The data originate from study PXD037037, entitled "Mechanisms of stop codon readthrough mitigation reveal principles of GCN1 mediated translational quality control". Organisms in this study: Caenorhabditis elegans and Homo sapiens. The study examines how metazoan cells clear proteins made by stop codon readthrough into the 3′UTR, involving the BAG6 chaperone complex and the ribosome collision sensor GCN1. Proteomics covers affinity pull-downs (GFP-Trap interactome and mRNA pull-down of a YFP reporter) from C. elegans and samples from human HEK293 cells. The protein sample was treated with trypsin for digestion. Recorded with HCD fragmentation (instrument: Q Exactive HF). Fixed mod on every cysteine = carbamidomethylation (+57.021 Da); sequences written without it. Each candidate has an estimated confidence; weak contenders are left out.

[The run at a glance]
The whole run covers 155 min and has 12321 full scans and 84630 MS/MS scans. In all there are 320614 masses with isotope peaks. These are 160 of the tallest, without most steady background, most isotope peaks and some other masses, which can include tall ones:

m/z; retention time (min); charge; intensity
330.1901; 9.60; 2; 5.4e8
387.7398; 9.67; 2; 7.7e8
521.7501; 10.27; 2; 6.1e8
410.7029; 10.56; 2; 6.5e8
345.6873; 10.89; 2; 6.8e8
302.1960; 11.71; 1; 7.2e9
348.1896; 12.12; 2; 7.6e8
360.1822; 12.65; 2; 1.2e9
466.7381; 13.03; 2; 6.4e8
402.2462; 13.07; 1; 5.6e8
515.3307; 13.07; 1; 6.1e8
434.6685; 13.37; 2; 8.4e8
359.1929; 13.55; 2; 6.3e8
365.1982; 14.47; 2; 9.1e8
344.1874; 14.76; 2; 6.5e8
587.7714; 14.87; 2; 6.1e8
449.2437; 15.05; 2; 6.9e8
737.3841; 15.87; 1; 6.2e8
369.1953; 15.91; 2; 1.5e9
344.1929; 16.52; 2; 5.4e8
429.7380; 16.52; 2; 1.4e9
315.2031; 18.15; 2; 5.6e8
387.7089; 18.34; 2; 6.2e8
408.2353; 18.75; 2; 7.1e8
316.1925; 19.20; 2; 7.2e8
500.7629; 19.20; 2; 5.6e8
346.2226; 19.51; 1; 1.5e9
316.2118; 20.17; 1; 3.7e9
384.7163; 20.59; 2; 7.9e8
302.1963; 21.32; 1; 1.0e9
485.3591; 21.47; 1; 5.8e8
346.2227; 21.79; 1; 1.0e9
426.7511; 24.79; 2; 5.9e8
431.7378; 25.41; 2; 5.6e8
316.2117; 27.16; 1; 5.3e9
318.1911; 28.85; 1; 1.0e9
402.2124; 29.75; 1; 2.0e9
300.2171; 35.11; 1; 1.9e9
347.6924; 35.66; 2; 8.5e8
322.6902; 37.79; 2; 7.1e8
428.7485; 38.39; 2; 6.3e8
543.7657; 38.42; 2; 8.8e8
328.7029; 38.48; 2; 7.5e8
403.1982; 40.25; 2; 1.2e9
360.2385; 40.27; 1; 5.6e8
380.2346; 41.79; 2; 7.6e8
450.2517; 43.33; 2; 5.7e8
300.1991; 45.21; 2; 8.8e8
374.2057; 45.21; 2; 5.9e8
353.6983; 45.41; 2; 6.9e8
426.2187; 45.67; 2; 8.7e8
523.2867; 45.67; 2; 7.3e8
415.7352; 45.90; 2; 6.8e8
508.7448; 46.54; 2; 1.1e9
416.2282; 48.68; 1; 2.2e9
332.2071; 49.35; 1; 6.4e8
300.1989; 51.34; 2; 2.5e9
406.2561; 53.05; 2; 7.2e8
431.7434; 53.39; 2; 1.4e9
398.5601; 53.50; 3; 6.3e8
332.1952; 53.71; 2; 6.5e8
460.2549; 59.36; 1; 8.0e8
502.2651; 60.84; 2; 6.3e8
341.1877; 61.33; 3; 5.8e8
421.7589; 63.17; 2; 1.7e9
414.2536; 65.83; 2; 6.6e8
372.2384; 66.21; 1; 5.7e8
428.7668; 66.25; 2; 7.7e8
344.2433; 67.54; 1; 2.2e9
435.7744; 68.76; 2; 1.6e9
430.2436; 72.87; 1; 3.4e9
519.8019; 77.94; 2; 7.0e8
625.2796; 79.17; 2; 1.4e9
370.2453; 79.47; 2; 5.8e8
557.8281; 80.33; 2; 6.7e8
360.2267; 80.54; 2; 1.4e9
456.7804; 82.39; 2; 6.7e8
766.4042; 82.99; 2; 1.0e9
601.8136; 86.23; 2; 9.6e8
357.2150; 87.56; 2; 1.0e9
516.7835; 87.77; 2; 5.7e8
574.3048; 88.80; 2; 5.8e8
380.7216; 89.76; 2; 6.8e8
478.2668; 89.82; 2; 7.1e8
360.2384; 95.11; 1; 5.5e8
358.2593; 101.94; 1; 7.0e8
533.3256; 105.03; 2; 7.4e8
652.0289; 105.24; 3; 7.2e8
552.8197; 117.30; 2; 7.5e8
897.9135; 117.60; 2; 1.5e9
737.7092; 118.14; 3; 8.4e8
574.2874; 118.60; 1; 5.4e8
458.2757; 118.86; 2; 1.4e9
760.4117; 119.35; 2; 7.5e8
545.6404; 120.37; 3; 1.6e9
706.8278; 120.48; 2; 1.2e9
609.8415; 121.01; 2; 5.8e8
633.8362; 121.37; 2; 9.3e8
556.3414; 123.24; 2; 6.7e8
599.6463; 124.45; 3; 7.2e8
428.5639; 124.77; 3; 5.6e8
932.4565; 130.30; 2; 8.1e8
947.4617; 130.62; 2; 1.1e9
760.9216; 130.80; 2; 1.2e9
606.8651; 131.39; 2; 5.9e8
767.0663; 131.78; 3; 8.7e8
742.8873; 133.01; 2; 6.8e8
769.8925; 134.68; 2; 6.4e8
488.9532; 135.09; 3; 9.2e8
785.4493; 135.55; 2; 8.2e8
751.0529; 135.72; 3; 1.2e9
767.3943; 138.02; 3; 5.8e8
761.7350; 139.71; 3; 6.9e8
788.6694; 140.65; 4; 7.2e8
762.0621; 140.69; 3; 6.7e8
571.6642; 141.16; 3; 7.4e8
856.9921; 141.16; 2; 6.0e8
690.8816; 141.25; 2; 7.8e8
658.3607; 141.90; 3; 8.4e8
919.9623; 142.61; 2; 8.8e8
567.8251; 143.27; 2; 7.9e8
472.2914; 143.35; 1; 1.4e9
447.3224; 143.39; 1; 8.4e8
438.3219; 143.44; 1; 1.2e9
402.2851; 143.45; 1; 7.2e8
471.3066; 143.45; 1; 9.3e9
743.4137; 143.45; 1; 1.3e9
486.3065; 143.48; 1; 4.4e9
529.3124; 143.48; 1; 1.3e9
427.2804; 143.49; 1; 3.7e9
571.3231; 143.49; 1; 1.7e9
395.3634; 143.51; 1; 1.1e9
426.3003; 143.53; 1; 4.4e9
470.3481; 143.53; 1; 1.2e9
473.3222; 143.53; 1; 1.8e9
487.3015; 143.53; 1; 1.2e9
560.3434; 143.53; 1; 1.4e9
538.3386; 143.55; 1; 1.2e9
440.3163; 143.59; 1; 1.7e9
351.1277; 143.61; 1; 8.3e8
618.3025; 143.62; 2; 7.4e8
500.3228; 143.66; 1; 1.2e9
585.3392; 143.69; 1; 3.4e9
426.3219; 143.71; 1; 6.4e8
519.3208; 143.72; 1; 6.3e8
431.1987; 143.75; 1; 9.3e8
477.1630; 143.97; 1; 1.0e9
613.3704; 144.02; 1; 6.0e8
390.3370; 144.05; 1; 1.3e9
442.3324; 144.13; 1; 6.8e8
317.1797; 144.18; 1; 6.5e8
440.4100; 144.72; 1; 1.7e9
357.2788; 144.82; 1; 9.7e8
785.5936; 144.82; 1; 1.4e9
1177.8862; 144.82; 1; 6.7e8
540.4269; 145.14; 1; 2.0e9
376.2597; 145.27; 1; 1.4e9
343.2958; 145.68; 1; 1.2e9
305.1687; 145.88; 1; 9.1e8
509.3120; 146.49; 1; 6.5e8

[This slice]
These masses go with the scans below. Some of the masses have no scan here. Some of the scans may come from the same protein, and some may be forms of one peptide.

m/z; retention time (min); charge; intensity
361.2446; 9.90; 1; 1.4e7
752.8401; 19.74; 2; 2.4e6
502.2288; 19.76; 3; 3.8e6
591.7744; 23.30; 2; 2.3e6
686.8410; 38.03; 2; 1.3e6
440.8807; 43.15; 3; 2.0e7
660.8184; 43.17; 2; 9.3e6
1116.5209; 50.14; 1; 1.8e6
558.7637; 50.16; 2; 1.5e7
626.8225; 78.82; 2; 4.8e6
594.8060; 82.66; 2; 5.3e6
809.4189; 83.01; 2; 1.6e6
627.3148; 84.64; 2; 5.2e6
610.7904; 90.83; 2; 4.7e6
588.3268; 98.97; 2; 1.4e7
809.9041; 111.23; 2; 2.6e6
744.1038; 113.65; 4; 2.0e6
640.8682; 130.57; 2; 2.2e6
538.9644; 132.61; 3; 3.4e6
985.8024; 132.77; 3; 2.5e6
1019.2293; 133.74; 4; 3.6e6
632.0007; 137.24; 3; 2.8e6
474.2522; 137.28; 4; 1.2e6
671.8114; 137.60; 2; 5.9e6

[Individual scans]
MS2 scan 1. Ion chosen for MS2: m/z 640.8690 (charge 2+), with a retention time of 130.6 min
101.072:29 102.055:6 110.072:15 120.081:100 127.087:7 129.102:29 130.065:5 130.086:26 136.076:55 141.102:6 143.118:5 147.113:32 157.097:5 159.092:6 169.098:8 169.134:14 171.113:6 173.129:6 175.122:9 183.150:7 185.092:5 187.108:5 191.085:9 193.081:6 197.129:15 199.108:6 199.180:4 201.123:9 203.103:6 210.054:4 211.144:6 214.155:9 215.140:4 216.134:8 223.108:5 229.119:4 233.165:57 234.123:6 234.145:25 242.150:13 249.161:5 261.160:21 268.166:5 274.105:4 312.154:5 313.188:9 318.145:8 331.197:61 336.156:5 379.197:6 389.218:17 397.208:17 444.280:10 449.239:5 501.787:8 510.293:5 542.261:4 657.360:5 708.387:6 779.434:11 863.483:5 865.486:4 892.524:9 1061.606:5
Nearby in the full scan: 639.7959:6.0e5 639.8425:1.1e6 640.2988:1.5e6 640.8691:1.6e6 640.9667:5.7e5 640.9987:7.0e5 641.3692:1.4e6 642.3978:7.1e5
Marked peaks:
  147.113 y1+
  234.145 y2+
  331.197 y3+
  444.280 y4+
  708.387 y6+
  779.434 y7+
  892.524 y8+
  261.160 b2+
  389.218 b3+
  129.102 y1-H2O+
  130.086 y1-NH3+
  216.134 y2-H2O+
  313.188 y3-H2O+
  501.787 y9-H2O++
  657.360 b6-NH3+
  233.165 a2+
  157.097 int. PS-CO
  183.150 int. LP-CO
  185.092 int. PS
  211.144 int. LP
  214.155 int. IQ-CO
  242.150 int. IQ
  318.145 int. ATY-H2O
  336.156 int. ATY
  449.239 int. IATY
  101.072 immonium Q
  120.081 immonium F
  136.076 immonium Y
Leading candidate: FIQIATYLPSK
Estimated probability: 0.99
Not ruled out: nothing close
From: P-type domain-containing protein (aagr-1, Q19004)

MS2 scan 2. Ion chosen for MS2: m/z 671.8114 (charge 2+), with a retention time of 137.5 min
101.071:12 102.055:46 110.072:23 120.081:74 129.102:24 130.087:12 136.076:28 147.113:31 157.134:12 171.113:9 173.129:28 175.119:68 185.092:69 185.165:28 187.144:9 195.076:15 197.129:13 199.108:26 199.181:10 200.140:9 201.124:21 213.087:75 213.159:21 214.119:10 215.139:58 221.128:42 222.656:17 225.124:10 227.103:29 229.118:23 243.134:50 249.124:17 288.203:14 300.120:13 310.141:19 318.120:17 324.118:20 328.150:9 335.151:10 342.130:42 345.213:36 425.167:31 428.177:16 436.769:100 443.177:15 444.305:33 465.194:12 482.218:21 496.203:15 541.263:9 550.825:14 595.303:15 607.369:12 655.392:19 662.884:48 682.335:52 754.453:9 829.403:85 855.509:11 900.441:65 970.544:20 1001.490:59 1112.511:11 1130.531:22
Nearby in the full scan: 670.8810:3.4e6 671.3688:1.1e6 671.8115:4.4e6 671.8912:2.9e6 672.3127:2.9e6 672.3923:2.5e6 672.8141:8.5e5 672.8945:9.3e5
Marked peaks:
  175.119 y1+
  335.151 y2+
  482.218 y3+
  595.303 y4+
  682.335 y5+
  829.403 y6+
  900.441 y7+
  1001.490 y8+
  1130.531 y9+
  213.087 b2+
  342.130 b3+
  443.177 b4+
  318.120 y2-NH3+
  465.194 y3-NH3+
  1112.511 y9-H2O+
  195.076 b2-H2O+
  324.118 b3-H2O+
  425.167 b4-H2O+
  496.203 b5-H2O+
  185.092 a2+
  173.129 int. SL-CO
  199.108 int. PE-CO
  201.124 int. SL
  227.103 int. PE
  310.141 int. PET-H2O
  328.150 int. PET
  102.055 immonium E
  120.081 immonium F
Leading candidate: DPETAFSLFCR
Estimated probability: 0.99
Not ruled out: nothing close
From: HMG box domain-containing protein (penr-1, O16487)

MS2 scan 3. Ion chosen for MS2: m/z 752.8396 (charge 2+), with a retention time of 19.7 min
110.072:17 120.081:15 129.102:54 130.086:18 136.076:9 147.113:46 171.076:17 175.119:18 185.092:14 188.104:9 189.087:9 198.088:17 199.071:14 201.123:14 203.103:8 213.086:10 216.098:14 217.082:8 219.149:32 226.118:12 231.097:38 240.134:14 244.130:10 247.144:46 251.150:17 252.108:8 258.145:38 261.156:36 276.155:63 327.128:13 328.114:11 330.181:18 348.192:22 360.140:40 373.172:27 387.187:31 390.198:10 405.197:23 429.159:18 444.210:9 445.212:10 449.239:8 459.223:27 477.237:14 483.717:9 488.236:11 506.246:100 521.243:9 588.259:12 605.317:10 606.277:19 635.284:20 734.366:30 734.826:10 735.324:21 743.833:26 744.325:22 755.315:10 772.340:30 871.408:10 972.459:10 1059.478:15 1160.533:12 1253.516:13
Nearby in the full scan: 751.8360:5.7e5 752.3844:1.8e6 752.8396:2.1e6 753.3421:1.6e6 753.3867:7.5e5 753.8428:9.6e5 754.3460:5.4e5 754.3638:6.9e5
Marked peaks:
  147.113 y1+
  261.156 y2+
  390.198 y3+
  521.243 y4+
  635.284 y5+
  772.340 y6+
  871.408 y7+
  972.459 y8+
  1059.478 y9+
  1160.533 y10+
  216.098 b2+
  129.102 y1-H2O+
  130.086 y1-NH3+
  244.130 y2-NH3+
  373.172 y3-NH3+
  755.315 y6-NH3+
  198.088 b2-H2O+
  199.071 b2-NH3+
  327.128 b3-H2O+
  328.114 b3-NH3+
  429.159 b4-NH3+
  483.717 b9-H2O++
  188.104 a2+
  743.833 prec-H2O++
  744.325 prec-NH3++
  110.072 immonium H
Leading candidate: QSETSTVHNMENK
Estimated probability: 0.99
Not ruled out: nothing close
From: HMG box domain-containing protein (penr-1, O16487)

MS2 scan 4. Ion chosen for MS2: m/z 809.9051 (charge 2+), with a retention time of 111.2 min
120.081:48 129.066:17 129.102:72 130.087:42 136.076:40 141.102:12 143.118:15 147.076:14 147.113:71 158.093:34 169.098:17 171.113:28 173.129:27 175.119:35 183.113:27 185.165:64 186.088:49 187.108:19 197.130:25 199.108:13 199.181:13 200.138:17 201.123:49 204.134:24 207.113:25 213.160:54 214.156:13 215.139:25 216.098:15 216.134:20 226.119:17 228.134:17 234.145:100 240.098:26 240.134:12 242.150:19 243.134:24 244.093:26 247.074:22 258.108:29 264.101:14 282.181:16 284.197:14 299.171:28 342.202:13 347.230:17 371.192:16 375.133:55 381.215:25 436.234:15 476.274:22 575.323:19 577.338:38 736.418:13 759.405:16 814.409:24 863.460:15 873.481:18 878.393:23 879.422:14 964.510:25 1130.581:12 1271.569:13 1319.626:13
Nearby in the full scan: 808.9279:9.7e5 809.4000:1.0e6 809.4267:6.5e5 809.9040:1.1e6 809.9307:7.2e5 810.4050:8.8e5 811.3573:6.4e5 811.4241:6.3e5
Marked peaks:
  147.113 y1+
  234.145 y2+
  347.230 y3+
  476.274 y4+
  736.418 y6+
  873.481 y7+
  1130.581 y9+
  247.074 b2+
  375.133 b3+
  1271.569 b10+
  129.102 y1-H2O+
  130.087 y1-NH3+
  216.134 y2-H2O+
  371.192 int. QLE
  120.081 immonium F
Leading candidate: MDQLEQHFIELSK picked at isotope +1
Estimated probability: 0.99
Not ruled out: nothing close
From: PX domain-containing protein (snx-1, Q9GYJ9)

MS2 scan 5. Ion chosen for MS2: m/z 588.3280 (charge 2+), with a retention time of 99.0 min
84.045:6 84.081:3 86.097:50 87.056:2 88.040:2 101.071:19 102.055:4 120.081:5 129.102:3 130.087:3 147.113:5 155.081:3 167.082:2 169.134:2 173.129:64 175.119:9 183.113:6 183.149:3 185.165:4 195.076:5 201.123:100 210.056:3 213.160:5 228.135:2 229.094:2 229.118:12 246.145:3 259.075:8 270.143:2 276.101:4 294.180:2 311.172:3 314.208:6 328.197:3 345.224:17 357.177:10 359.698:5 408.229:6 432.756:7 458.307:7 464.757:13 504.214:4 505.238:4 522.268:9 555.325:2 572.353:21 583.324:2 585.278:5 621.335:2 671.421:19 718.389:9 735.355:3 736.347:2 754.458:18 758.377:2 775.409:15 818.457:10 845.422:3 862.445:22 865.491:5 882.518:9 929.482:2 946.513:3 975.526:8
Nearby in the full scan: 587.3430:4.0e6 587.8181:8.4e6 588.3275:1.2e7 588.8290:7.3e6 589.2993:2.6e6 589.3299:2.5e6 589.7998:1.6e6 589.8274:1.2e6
Marked peaks:
  147.113 y1+
  294.180 y2+
  408.229 y3+
  522.268 y4+
  621.335 y5+
  311.172 y5++
  718.389 y6+
  359.698 y6++
  775.409 y7+
  862.445 y8+
  975.526 y9+
  201.123 b2+
  314.208 b3+
  129.102 y1-H2O+
  130.087 y1-NH3+
  505.238 y4-NH3+
  758.377 y7-NH3+
  845.422 y8-NH3+
  183.113 b2-H2O+
  173.129 a2+
  155.081 int. GP
  229.094 int. NN
  84.081 immonium K-NH3
  86.097 immonium L/I
  87.056 immonium N
  120.081 immonium F
Leading candidate: SLLSGPVNNFK
Estimated probability: 0.99
Not ruled out: nothing close
From: Innexin-3 (inx-3, Q19746)
Apparently also in the isolation window: DLQM[Oxidation]VNIGLR/2 at m/z 587.82, with y1+ 175.119, b2+ 229.118, y3+ 345.224, b3+ 357.177, y4+ 458.307, b4+ 504.214, y5+ 572.353, y6+ 671.421, y7+ 818.457, y8+ 946.513

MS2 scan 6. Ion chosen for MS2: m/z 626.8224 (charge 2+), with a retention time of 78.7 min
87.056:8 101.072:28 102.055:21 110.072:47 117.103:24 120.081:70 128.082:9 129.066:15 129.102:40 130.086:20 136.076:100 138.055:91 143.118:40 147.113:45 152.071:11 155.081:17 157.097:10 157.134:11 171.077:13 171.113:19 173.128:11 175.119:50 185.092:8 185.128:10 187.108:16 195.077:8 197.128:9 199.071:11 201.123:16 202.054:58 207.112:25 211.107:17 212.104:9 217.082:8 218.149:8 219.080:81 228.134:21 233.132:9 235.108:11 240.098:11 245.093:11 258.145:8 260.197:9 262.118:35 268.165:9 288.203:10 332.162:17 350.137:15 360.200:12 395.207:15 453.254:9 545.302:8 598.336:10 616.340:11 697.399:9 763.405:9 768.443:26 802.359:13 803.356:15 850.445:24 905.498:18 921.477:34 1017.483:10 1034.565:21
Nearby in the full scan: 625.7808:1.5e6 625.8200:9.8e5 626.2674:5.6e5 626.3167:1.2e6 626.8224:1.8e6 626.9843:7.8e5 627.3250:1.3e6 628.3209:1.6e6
Marked peaks:
  147.113 y1+
  260.197 y2+
  545.302 y5+
  616.340 y6+
  763.405 y7+
  850.445 y8+
  921.477 y9+
  1034.565 y10+
  219.080 b2+
  332.162 b3+
  129.102 y1-H2O+
  130.086 y1-NH3+
  155.081 b2-CH4SO+
  268.165 b3-CH4SO+
  87.056 immonium N
  120.081 immonium F
Leading candidate: AM[Oxidation]IASFANNGLK
Estimated probability: 0.99
Not ruled out: nothing close
From: Innexin-3 (inx-3, Q19746)
Apparently also in the isolation window: VQQTDSQNAHAVFYLR/3 at m/z 626.32, with y1+ 175.119, b2+ 228.134, y2+ 288.203, y4+ 598.336, y5+ 697.399, y6+ 768.443, y7+ 905.498

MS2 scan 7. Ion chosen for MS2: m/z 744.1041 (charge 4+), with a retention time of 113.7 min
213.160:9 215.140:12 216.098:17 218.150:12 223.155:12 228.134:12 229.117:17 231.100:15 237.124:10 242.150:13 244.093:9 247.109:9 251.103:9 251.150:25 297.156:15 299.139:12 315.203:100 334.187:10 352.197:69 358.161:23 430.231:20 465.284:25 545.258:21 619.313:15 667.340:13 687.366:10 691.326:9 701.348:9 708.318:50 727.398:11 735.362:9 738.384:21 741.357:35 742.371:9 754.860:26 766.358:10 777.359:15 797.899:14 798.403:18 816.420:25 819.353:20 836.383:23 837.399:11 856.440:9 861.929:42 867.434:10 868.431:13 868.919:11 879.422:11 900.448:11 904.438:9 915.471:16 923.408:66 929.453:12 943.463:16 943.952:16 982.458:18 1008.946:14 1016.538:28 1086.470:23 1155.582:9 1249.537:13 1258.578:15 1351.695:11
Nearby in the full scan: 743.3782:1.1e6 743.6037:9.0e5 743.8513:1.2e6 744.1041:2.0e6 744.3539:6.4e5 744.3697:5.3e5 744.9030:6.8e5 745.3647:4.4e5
Marked peaks:
  218.150 y2+
  315.203 y3+
  430.231 y4+
  545.258 y5+
  708.318 y6+
  836.383 y7+
  923.408 y8+
  1086.470 y9+
  1249.537 y10+
  215.140 b2+
  352.197 b3+
  465.284 b4+
  667.340 b6+
  738.384 b7+
  867.434 b8+
  982.458 b9+
  619.313 b11++
  741.357 b13++
  797.899 b14++
  861.929 b15++
  943.463 b16++
  819.353 y7-NH3+
  334.187 b3-H2O+
  216.098 int. SQ
  223.155 int. IH-CO
  242.150 int. LQ
  251.103 int. YS
  251.150 int. IH
  798.403 b14++ isotope
  868.431 b8+ isotope
Leading candidate: TIHLSDAEDVRP[Oxidation]MLQYYSQYDDPAK picked at isotope +2
Estimated probability: 0.55
Not ruled out: TIHLSDAEDVRPM[Oxidation]LQYYSQYDDPAK picked at isotope +2 - 0.40
From: Mitochondrial import inner membrane translocase subunit TIM50 (scpl-4, Q22647)

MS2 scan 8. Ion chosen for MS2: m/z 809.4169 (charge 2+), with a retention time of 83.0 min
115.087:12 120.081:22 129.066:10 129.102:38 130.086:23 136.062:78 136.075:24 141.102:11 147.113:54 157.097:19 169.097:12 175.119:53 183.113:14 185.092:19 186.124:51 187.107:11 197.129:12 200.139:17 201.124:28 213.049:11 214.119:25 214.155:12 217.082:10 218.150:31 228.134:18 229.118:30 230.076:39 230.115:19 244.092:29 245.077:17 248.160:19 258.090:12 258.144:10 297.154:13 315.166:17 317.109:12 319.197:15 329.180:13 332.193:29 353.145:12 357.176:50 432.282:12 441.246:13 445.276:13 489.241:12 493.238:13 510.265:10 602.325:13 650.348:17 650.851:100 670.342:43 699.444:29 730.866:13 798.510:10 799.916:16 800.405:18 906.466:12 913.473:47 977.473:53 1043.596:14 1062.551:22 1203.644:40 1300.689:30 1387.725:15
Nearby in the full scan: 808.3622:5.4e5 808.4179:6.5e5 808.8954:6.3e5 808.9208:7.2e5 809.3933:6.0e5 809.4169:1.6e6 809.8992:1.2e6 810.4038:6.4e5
Marked peaks:
  147.113 y1+
  977.473 y9+
  489.241 y9++
  1203.644 y11+
  602.325 y11++
  214.119 b2+
  129.102 y1-H2O+
  130.086 y1-NH3+
  258.144 y2-NH3+
  913.473 y9-CH4SO+
  510.265 b6-H2O+
  186.124 a2+
  800.405 prec-H2O++
  297.154 int. SVQ-H2O
  315.166 int. SVQ
Leading candidate: NVGGSLLPM[Oxidation]ASNSVQK
Estimated probability: 0.90
Not ruled out: nothing close
From: Embryonic developmental protein tofu-6 (tofu-6, Q09293)
Apparently also in the isolation window: NDSPCGSTVGPILATK/2 at m/z 808.90, with b2+ 230.076, y2+ 248.160, b3+ 317.109, y3+ 319.197, y4+ 432.282, y7+ 699.444, y8+ 798.510, y13+ 1300.689, y14+ 1387.725

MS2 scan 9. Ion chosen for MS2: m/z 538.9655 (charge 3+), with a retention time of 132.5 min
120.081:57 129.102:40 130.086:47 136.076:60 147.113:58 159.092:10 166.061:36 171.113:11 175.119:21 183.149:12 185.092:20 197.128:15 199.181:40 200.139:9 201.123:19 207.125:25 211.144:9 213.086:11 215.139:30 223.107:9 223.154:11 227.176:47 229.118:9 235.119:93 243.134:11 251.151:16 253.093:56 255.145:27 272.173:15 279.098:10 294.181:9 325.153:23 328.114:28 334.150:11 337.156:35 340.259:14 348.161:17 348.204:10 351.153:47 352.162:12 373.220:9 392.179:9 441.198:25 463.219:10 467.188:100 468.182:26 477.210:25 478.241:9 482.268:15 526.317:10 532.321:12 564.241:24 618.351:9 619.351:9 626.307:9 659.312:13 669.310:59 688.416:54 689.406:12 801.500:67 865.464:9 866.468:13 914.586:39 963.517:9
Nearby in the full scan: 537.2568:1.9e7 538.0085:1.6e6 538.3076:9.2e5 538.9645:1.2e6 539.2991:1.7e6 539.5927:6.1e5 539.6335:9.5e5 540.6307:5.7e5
Marked peaks:
  175.119 y1+
  272.173 y2+
  532.321 y4+
  688.416 y6+
  801.500 y7+
  914.586 y8+
  526.317 y9++
  253.093 b2+
  352.162 b3+
  467.188 b4+
  564.241 b5+
  351.153 b6++
  255.145 y2-NH3+
  334.150 b3-H2O+
  348.204 int. PHL
  120.081 immonium F
Leading candidate: HDVDPHLLGVFLPR
Estimated probability: 0.99
Not ruled out: nothing close
From: Thyroglobulin type-1 domain-containing protein (test-1, O44466)

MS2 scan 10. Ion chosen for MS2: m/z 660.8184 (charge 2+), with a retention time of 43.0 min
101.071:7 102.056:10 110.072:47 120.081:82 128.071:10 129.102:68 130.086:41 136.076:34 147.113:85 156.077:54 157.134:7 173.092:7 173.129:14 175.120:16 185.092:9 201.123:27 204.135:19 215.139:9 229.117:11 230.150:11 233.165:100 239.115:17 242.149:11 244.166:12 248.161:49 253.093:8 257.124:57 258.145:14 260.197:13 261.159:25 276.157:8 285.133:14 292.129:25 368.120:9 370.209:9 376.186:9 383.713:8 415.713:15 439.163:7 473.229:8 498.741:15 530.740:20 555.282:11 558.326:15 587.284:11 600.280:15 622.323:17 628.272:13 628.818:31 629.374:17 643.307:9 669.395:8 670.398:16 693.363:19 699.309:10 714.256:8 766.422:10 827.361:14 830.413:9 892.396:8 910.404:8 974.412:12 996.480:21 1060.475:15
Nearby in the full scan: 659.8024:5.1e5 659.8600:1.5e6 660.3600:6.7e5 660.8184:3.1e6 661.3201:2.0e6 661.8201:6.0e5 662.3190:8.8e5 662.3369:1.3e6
Marked peaks:
  147.113 y1+
  248.161 y2+
  622.323 y6+
  693.363 y7+
  830.413 y8+
  415.713 y8++
  473.229 y9++
  1060.475 y10+
  530.740 y10++
  587.284 y11++
  261.159 b2+
  376.186 b3+
  628.272 b5+
  699.309 b6+
  827.361 b8+
  974.412 b9+
  129.102 y1-H2O+
  130.086 y1-NH3+
  230.150 y2-H2O+
  558.326 y6-CH4SO+
  766.422 y8-CH4SO+
  383.713 y8-CH4SO++
  996.480 y10-CH4SO+
  498.741 y10-CH4SO++
  555.282 y11-CH4SO++
  910.404 b9-CH4SO+
  233.165 a2+
  600.280 a5+
  628.818 prec-CH4SO++
  173.129 int. VT-CO
  201.123 int. VT
  229.117 int. ID
  253.093 int. DH
  368.120 int. DDH
  110.072 immonium H
  120.081 immonium F
Leading candidate: FIDDHAGAM[Oxidation]VTK
Estimated probability: 0.99
Not ruled out: nothing close
From: Innexin-3 (inx-3, Q19746)

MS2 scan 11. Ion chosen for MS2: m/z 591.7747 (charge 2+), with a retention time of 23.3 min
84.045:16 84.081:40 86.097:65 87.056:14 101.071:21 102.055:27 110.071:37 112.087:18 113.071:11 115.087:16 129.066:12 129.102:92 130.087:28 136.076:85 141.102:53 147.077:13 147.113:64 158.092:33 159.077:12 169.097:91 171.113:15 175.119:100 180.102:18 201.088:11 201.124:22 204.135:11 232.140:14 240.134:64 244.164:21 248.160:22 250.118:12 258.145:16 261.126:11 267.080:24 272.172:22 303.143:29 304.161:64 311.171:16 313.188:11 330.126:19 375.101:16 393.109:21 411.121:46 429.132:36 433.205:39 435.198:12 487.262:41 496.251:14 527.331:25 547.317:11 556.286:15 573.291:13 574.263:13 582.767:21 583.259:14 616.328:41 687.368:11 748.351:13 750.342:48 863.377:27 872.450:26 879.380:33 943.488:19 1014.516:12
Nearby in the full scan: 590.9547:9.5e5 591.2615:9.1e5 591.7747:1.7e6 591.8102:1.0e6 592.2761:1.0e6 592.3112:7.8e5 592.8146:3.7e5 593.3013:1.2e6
Marked peaks:
  175.119 y1+
  304.161 y2+
  433.205 y3+
  748.351 y6+
  863.377 y7+
  435.198 b3+
  750.342 b6+
  879.380 b7+
  158.092 y1-NH3+
  303.143 b2-NH3+
  582.767 prec-H2O++
  583.259 prec-NH3++
  84.045 immonium E-H2O
  86.097 immonium L/I
  102.055 immonium E
  112.087 immonium R-NH3
  136.076 immonium Y
Leading candidate: YRDLSDEER
Estimated probability: 0.99
Not ruled out: nothing close
From: HMG box domain-containing protein (penr-1, O16487)

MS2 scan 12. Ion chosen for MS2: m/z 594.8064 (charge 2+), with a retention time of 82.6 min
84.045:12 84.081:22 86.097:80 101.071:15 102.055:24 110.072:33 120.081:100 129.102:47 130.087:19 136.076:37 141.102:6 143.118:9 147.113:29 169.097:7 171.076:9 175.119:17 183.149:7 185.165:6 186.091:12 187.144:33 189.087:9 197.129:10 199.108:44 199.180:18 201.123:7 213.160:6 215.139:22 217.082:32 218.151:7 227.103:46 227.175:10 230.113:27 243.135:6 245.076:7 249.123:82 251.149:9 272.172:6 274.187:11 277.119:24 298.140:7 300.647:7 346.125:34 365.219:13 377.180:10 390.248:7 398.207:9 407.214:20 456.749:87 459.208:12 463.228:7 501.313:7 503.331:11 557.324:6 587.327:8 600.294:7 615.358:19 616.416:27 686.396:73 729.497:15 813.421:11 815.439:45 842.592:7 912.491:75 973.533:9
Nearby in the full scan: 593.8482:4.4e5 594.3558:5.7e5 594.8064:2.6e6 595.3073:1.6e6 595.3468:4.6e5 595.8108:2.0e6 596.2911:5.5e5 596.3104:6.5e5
Marked peaks:
  274.187 y2+
  501.313 y4+
  615.358 y5+
  686.396 y6+
  815.439 y7+
  912.491 y8+
  456.749 y8++
  277.119 b2+
  249.123 a2+
  199.108 int. EP-CO
  227.103 int. EP
  298.140 int. PEA
  84.045 immonium E-H2O
  86.097 immonium L/I
  102.055 immonium E
  120.081 immonium F
Leading candidate: FEPEANNIRV
Estimated probability: 0.99
Not ruled out: nothing close
From: PX domain-containing protein (snx-1, Q9GYJ9)

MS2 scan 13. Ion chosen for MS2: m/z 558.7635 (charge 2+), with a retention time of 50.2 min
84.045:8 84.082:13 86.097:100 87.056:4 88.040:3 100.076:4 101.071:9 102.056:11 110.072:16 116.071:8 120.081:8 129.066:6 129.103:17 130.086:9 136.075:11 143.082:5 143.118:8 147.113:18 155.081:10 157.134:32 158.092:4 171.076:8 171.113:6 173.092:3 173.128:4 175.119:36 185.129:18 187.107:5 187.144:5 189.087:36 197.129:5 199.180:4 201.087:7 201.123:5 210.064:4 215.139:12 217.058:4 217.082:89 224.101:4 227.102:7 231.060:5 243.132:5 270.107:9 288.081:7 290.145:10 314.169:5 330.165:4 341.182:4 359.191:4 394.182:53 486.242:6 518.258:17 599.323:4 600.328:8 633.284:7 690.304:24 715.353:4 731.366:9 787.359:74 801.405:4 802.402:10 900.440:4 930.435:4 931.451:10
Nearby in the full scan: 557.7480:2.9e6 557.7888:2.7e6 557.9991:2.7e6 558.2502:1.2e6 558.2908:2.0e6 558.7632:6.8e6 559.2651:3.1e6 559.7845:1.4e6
Marked peaks:
  175.119 y1+
  290.145 y2+
  518.258 y4+
  633.284 y5+
  690.304 y6+
  787.359 y7+
  394.182 y7++
  900.440 y8+
  217.082 b2+
  330.165 b3+
  158.092 y1-NH3+
  189.087 a2+
  155.081 int. PG
  215.139 int. EI-CO
  243.132 int. EI
  270.107 int. PGD
  84.045 immonium E-H2O
  86.097 immonium L/I
  88.040 immonium D
  102.056 immonium E
Leading candidate: SEIPGDVEDR
Estimated probability: 0.99
Not ruled out: nothing close
From: Innexin-3 (inx-3, Q19746)

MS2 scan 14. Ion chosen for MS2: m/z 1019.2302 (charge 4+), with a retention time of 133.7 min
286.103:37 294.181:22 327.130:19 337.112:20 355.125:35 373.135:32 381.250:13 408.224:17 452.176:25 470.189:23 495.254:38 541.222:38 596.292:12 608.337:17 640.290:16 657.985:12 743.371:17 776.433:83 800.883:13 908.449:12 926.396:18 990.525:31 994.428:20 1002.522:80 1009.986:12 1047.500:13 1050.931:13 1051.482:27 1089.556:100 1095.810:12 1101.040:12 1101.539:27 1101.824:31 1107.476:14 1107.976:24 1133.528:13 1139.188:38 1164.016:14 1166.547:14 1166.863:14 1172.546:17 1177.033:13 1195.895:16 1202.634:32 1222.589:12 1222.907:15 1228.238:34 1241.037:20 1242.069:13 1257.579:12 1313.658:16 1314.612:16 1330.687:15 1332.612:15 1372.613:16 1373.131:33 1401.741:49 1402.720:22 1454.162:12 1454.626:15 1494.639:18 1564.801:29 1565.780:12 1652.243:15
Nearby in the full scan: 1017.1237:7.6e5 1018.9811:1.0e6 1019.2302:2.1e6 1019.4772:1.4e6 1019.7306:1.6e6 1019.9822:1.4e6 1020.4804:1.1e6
Marked peaks:
  294.181 y2+
  408.224 y3+
  495.254 y4+
  608.337 y5+
  776.433 y7+
  1002.522 y9+
  1089.556 y10+
  1202.634 y11+
  1330.687 y12+
  1401.741 y13+
  1564.801 y14+
  908.449 y16++
  1051.482 y19++
  1101.040 y20++
  1372.613 y24++
  1139.188 y30+++
  1195.895 y32+++
  1228.238 y33+++
  1313.658 y12-NH3+
  286.103 b3-H2O+
  373.135 b4-H2O+
  470.189 b5-H2O+
  541.222 b6-H2O+
  640.290 b7-H2O+
  381.250 int. PAVI
  1101.539 y20++ isotope
Leading candidate: ESSSPAVINSIEDHDQYVGNDNHYAQISPEPALSNFK picked at isotope +1
Estimated probability: 0.95
Not ruled out: nothing close
From: PX domain-containing protein (snx-1, Q9GYJ9)

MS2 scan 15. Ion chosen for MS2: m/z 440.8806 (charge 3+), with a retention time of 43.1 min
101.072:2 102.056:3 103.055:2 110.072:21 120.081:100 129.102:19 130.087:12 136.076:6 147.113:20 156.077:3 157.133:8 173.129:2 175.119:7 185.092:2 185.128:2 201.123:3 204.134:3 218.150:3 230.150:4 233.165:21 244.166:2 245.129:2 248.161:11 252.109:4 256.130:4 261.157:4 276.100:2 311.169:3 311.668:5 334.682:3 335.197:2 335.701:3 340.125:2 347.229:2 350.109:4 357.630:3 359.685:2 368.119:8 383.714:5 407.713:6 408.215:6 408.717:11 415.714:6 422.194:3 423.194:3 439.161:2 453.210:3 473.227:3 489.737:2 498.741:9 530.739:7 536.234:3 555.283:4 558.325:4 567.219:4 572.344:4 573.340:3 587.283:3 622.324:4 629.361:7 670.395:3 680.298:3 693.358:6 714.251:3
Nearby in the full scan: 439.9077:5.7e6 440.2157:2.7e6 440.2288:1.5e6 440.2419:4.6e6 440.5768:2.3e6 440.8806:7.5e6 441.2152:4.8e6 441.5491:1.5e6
Same neutral mass as scan 10, in a different charge state and at about the same time. Recurring here: that scan's y1+, y2+, y6+, y7+, y8++, y9++, y10++ and y11++.
Marked peaks:
  147.113 y1+
  248.161 y2+
  347.229 y3+
  622.324 y6+
  311.668 y6++
  693.358 y7+
  415.714 y8++
  473.227 y9++
  530.739 y10++
  587.283 y11++
  261.157 b2+
  129.102 y1-H2O+
  130.087 y1-NH3+
  230.150 y2-H2O+
  558.325 y6-CH4SO+
  629.361 y7-CH4SO+
  383.714 y8-CH4SO++
  498.741 y10-CH4SO++
  555.283 y11-CH4SO++
  233.165 a2+
  173.129 int. VT-CO
  201.123 int. VT
  276.100 int. GAM[Oxidation]
  368.119 int. DDH
  439.161 int. DDHA
  110.072 immonium H
  120.081 immonium F
Leading candidate: FIDDHAGAM[Oxidation]VTK
Estimated probability: 0.99
Not ruled out: nothing close
From: Innexin-3 (inx-3, Q19746)

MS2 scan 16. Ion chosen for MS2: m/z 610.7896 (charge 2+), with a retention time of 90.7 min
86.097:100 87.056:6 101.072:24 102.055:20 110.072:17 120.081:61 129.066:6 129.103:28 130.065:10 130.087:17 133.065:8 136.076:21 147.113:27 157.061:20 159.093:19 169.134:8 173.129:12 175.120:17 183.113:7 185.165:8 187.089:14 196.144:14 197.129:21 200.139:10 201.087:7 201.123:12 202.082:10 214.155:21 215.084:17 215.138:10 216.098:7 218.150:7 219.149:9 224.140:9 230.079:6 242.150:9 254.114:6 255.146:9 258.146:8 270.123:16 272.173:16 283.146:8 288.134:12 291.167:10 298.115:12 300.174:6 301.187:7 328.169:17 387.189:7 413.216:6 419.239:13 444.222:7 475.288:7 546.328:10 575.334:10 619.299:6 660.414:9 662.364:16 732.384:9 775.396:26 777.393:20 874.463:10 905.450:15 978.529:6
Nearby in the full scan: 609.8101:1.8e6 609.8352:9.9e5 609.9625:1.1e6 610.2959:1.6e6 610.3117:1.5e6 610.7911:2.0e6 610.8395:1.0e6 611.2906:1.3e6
Marked peaks:
  175.120 y1+
  272.173 y2+
  419.239 y3+
  575.334 y5+
  662.364 y6+
  777.393 y7+
  905.450 y8+
  255.146 y2-NH3+
  444.222 y8-H2O++
  102.055 a1+
  288.134 a2+
  101.072 immonium Q
  120.081 immonium F
  159.093 immonium W
Leading candidate: EWQDSGVFPR
Estimated probability: 0.99
Not ruled out: nothing close
From: Innexin-3 (inx-3, Q19746)

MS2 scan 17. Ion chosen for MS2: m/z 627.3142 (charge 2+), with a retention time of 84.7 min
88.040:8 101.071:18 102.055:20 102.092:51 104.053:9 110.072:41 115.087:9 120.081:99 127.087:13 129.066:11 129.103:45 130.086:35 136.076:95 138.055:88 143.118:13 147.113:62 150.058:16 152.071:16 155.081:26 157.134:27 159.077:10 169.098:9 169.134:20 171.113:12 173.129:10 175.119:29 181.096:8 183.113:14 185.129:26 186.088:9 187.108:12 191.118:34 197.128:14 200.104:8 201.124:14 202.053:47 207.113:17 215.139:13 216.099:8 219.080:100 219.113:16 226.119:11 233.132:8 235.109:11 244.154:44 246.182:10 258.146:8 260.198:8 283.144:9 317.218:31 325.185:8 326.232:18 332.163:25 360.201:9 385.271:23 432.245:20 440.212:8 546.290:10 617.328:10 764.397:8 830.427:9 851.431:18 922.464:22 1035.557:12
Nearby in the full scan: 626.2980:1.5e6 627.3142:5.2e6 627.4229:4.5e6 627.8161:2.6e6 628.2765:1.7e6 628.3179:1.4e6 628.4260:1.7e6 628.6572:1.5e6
Relative to scan 6, this peptide measures about 0.98 Da heavier. The peaks in common include that scan's b2+, b3+, y1+ and y2+. Shifted by that mass: that scan's y5+ to 546.290, y6+ to 617.328, y7+ to 764.397, y8+ to 851.431, y9+ to 922.464.
Marked peaks:
  147.113 y1+
  260.198 y2+
  317.218 y3+
  432.245 y4+
  546.290 y5+
  617.328 y6+
  764.397 y7+
  851.431 y8+
  922.464 y9+
  1035.557 y10+
  219.080 b2+
  332.163 b3+
  129.103 y1-H2O+
  130.086 y1-NH3+
  155.081 b2-CH4SO+
  104.053 immonium M
  120.081 immonium F
Leading candidate: AM[Oxidation]IASFANN[Deamidated]GLK
Estimated probability: 0.99
Not ruled out: nothing close
From: Innexin-3 (inx-3, Q19746)

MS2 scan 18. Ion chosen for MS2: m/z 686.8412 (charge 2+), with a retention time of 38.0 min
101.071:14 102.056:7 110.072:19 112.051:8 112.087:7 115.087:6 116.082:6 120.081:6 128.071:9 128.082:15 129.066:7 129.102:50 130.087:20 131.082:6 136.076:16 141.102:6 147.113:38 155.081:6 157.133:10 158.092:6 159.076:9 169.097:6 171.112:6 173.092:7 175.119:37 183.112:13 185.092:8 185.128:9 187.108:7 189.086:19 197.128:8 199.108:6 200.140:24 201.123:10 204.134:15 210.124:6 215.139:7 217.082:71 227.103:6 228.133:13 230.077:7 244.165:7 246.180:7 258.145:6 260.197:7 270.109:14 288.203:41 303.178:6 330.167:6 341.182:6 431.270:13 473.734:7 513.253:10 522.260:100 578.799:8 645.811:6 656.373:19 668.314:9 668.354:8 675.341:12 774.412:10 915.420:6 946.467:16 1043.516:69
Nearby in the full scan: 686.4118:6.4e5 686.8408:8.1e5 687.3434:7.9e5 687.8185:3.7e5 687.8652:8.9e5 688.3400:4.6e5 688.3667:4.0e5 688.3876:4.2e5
Relative to scan 13, the neutral mass is about 256.16 Da heavier. The peaks in common include that scan's b2+ and b3+. Shifted by that mass, divided by the ion's charge: scan 13's y1+ to 431.270 (y3+ here), y4+ to 774.412 (y6+ here), y6+ to 946.467 (y8+ here), y7+ to 1043.516 (y9+ here), y7++ to 522.260 (y9++ here).
Marked peaks:
  147.113 y1+
  431.270 y3+
  675.341 y5+
  774.412 y6+
  946.467 y8+
  473.734 y8++
  1043.516 y9+
  522.260 y9++
  578.799 y10++
  217.082 b2+
  330.167 b3+
  129.102 y1-H2O+
  130.087 y1-NH3+
  258.145 y2-NH3+
  513.253 y9-H2O++
  189.086 a2+
  155.081 int. PG
  270.109 int. PGD
  101.071 immonium Q
  102.056 immonium E
  112.087 immonium R-NH3
Leading candidate: SEIPGDVEDRQK
Estimated probability: 0.99
Not ruled out: nothing close
From: Innexin-3 (inx-3, Q19746)

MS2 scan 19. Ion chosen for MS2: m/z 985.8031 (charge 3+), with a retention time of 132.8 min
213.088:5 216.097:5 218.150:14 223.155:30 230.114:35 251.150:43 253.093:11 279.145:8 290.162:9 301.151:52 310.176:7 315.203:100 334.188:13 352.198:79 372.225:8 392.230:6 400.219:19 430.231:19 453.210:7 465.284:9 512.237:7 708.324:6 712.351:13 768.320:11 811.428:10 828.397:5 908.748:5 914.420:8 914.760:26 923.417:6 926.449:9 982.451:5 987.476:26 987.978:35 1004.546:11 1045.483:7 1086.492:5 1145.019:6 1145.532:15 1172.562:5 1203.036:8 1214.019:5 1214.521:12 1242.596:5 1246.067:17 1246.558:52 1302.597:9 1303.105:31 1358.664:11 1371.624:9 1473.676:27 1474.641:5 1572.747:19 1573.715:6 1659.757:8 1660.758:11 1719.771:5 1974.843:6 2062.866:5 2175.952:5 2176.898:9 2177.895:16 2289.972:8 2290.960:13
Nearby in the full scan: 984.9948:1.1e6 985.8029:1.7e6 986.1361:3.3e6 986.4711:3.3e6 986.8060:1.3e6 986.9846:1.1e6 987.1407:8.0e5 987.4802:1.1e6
Marked peaks:
  218.150 y2+
  315.203 y3+
  430.231 y4+
  708.324 y6+
  923.417 y8+
  1086.492 y9+
  987.476 y16++
  1145.019 y19++
  1246.067 y21++
  1302.597 y22++
  914.420 y23+++
  352.198 b3+
  465.284 b4+
  982.451 b9+
  453.210 y8-H2O++
  1473.676 y12-NH3+
  334.188 b3-H2O+
  926.449 b16-H2O++
  987.978 y16++ isotope
Leading candidate: TIHLSDAEDVRPMLQYYSQYDDPAK
Estimated probability: 0.90
Not ruled out: nothing close
From: Mitochondrial import inner membrane translocase subunit TIM50 (scpl-4, Q22647)

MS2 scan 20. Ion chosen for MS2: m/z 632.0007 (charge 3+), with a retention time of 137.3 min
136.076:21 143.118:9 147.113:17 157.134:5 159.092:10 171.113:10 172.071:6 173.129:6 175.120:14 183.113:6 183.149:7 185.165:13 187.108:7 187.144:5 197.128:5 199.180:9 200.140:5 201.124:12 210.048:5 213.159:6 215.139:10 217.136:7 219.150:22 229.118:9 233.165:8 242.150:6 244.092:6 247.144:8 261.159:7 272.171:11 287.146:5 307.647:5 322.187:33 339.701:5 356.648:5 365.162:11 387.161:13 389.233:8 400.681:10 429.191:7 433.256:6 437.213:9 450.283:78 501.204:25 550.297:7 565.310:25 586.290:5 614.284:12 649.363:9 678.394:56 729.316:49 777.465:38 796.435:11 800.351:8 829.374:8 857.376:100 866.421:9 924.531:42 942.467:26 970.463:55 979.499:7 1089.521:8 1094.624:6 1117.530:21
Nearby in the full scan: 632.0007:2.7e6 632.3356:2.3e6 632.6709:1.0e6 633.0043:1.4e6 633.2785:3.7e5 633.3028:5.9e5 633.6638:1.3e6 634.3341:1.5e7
Marked peaks:
  147.113 y1+
  450.283 y3+
  565.310 y4+
  678.394 y5+
  339.701 y5++
  777.465 y6+
  389.233 y6++
  924.531 y7+
  1094.624 y9+
  387.161 b3+
  501.204 b4+
  614.284 b5+
  307.647 b5++
  729.316 b6+
  365.162 b6++
  800.351 b7+
  400.681 b7++
  857.376 b8+
  429.191 b8++
  970.463 b9+
  1117.530 b10+
  433.256 y3-NH3+
  217.136 y3-NH3++
  356.648 b6-NH3++
  586.290 a5+
  942.467 a9+
  143.118 int. GL-CO
  171.113 int. GL
  185.165 int. VL-CO
  201.124 int. ID-CO
  213.159 int. VL
  219.150 int. FV-CO
  229.118 int. ID
  233.165 int. LF-CO
  242.150 int. AGL
  244.092 int. DAG
  247.144 int. FV
  261.159 int. LF
Leading candidate: RDDNIDAGLFVLDFRK
Estimated probability: 0.99
Not ruled out: nothing close
From: HMG box domain-containing protein (penr-1, O16487)

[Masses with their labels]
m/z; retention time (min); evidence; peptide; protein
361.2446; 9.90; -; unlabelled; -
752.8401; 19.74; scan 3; QSETSTVHNMENK; penr-1
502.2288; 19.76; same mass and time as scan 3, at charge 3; QSETSTVHNMENK; penr-1
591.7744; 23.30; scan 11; YRDLSDEER; penr-1
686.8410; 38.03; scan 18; SEIPGDVEDRQK; inx-3
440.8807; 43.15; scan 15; FIDDHAGAM[Oxidation]VTK; inx-3
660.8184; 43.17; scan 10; FIDDHAGAM[Oxidation]VTK; inx-3
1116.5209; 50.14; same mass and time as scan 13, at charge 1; SEIPGDVEDR; inx-3
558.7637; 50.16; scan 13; SEIPGDVEDR; inx-3
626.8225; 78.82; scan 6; AM[Oxidation]IASFANNGLK; inx-3
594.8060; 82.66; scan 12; FEPEANNIRV; snx-1
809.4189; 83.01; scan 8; NVGGSLLPM[Oxidation]ASNSVQK; tofu-6
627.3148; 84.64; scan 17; AM[Oxidation]IASFANN[Deamidated]GLK; inx-3
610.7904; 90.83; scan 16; EWQDSGVFPR; inx-3
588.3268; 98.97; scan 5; SLLSGPVNNFK; inx-3
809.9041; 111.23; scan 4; MDQLEQHFIELSK picked at isotope +1; snx-1
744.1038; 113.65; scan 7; TIHLSDAEDVRP[Oxidation]MLQYYSQYDDPAK picked at isotope +2 (site uncertain); scpl-4
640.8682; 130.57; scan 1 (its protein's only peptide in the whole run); FIQIATYLPSK; aagr-1 (rests on one peptide)
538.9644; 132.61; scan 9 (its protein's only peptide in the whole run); HDVDPHLLGVFLPR; test-1 (rests on one peptide)
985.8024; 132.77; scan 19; TIHLSDAEDVRPMLQYYSQYDDPAK; scpl-4
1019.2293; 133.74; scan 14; ESSSPAVINSIEDHDQYVGNDNHYAQISPEPALSNFK picked at isotope +1; snx-1
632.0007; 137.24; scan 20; RDDNIDAGLFVLDFRK; penr-1
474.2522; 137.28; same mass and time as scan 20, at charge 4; RDDNIDAGLFVLDFRK; penr-1
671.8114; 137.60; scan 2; DPETAFSLFCR; penr-1

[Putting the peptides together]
- Scans 2, 3, 11 and 20: 4 peptides of HMG box domain-containing protein (penr-1, O16487). These scans cover residues 90-102, 111-126, 267-277 and 283-291 of its 317 residues.
- Scans 4, 12 and 14: 3 peptides of PX domain-containing protein (snx-1, Q9GYJ9). These scans cover residues 55-91, 409-421 and 463-472 of its 472 residues.
- Scans 5, 6, 10, 13, 15, 16, 17 and 18: 6 peptides of Innexin-3 (inx-3, Q19746). These scans cover residues 85-96, 237-246, 316-326, 330-341 and 350-361 of its 420 residues.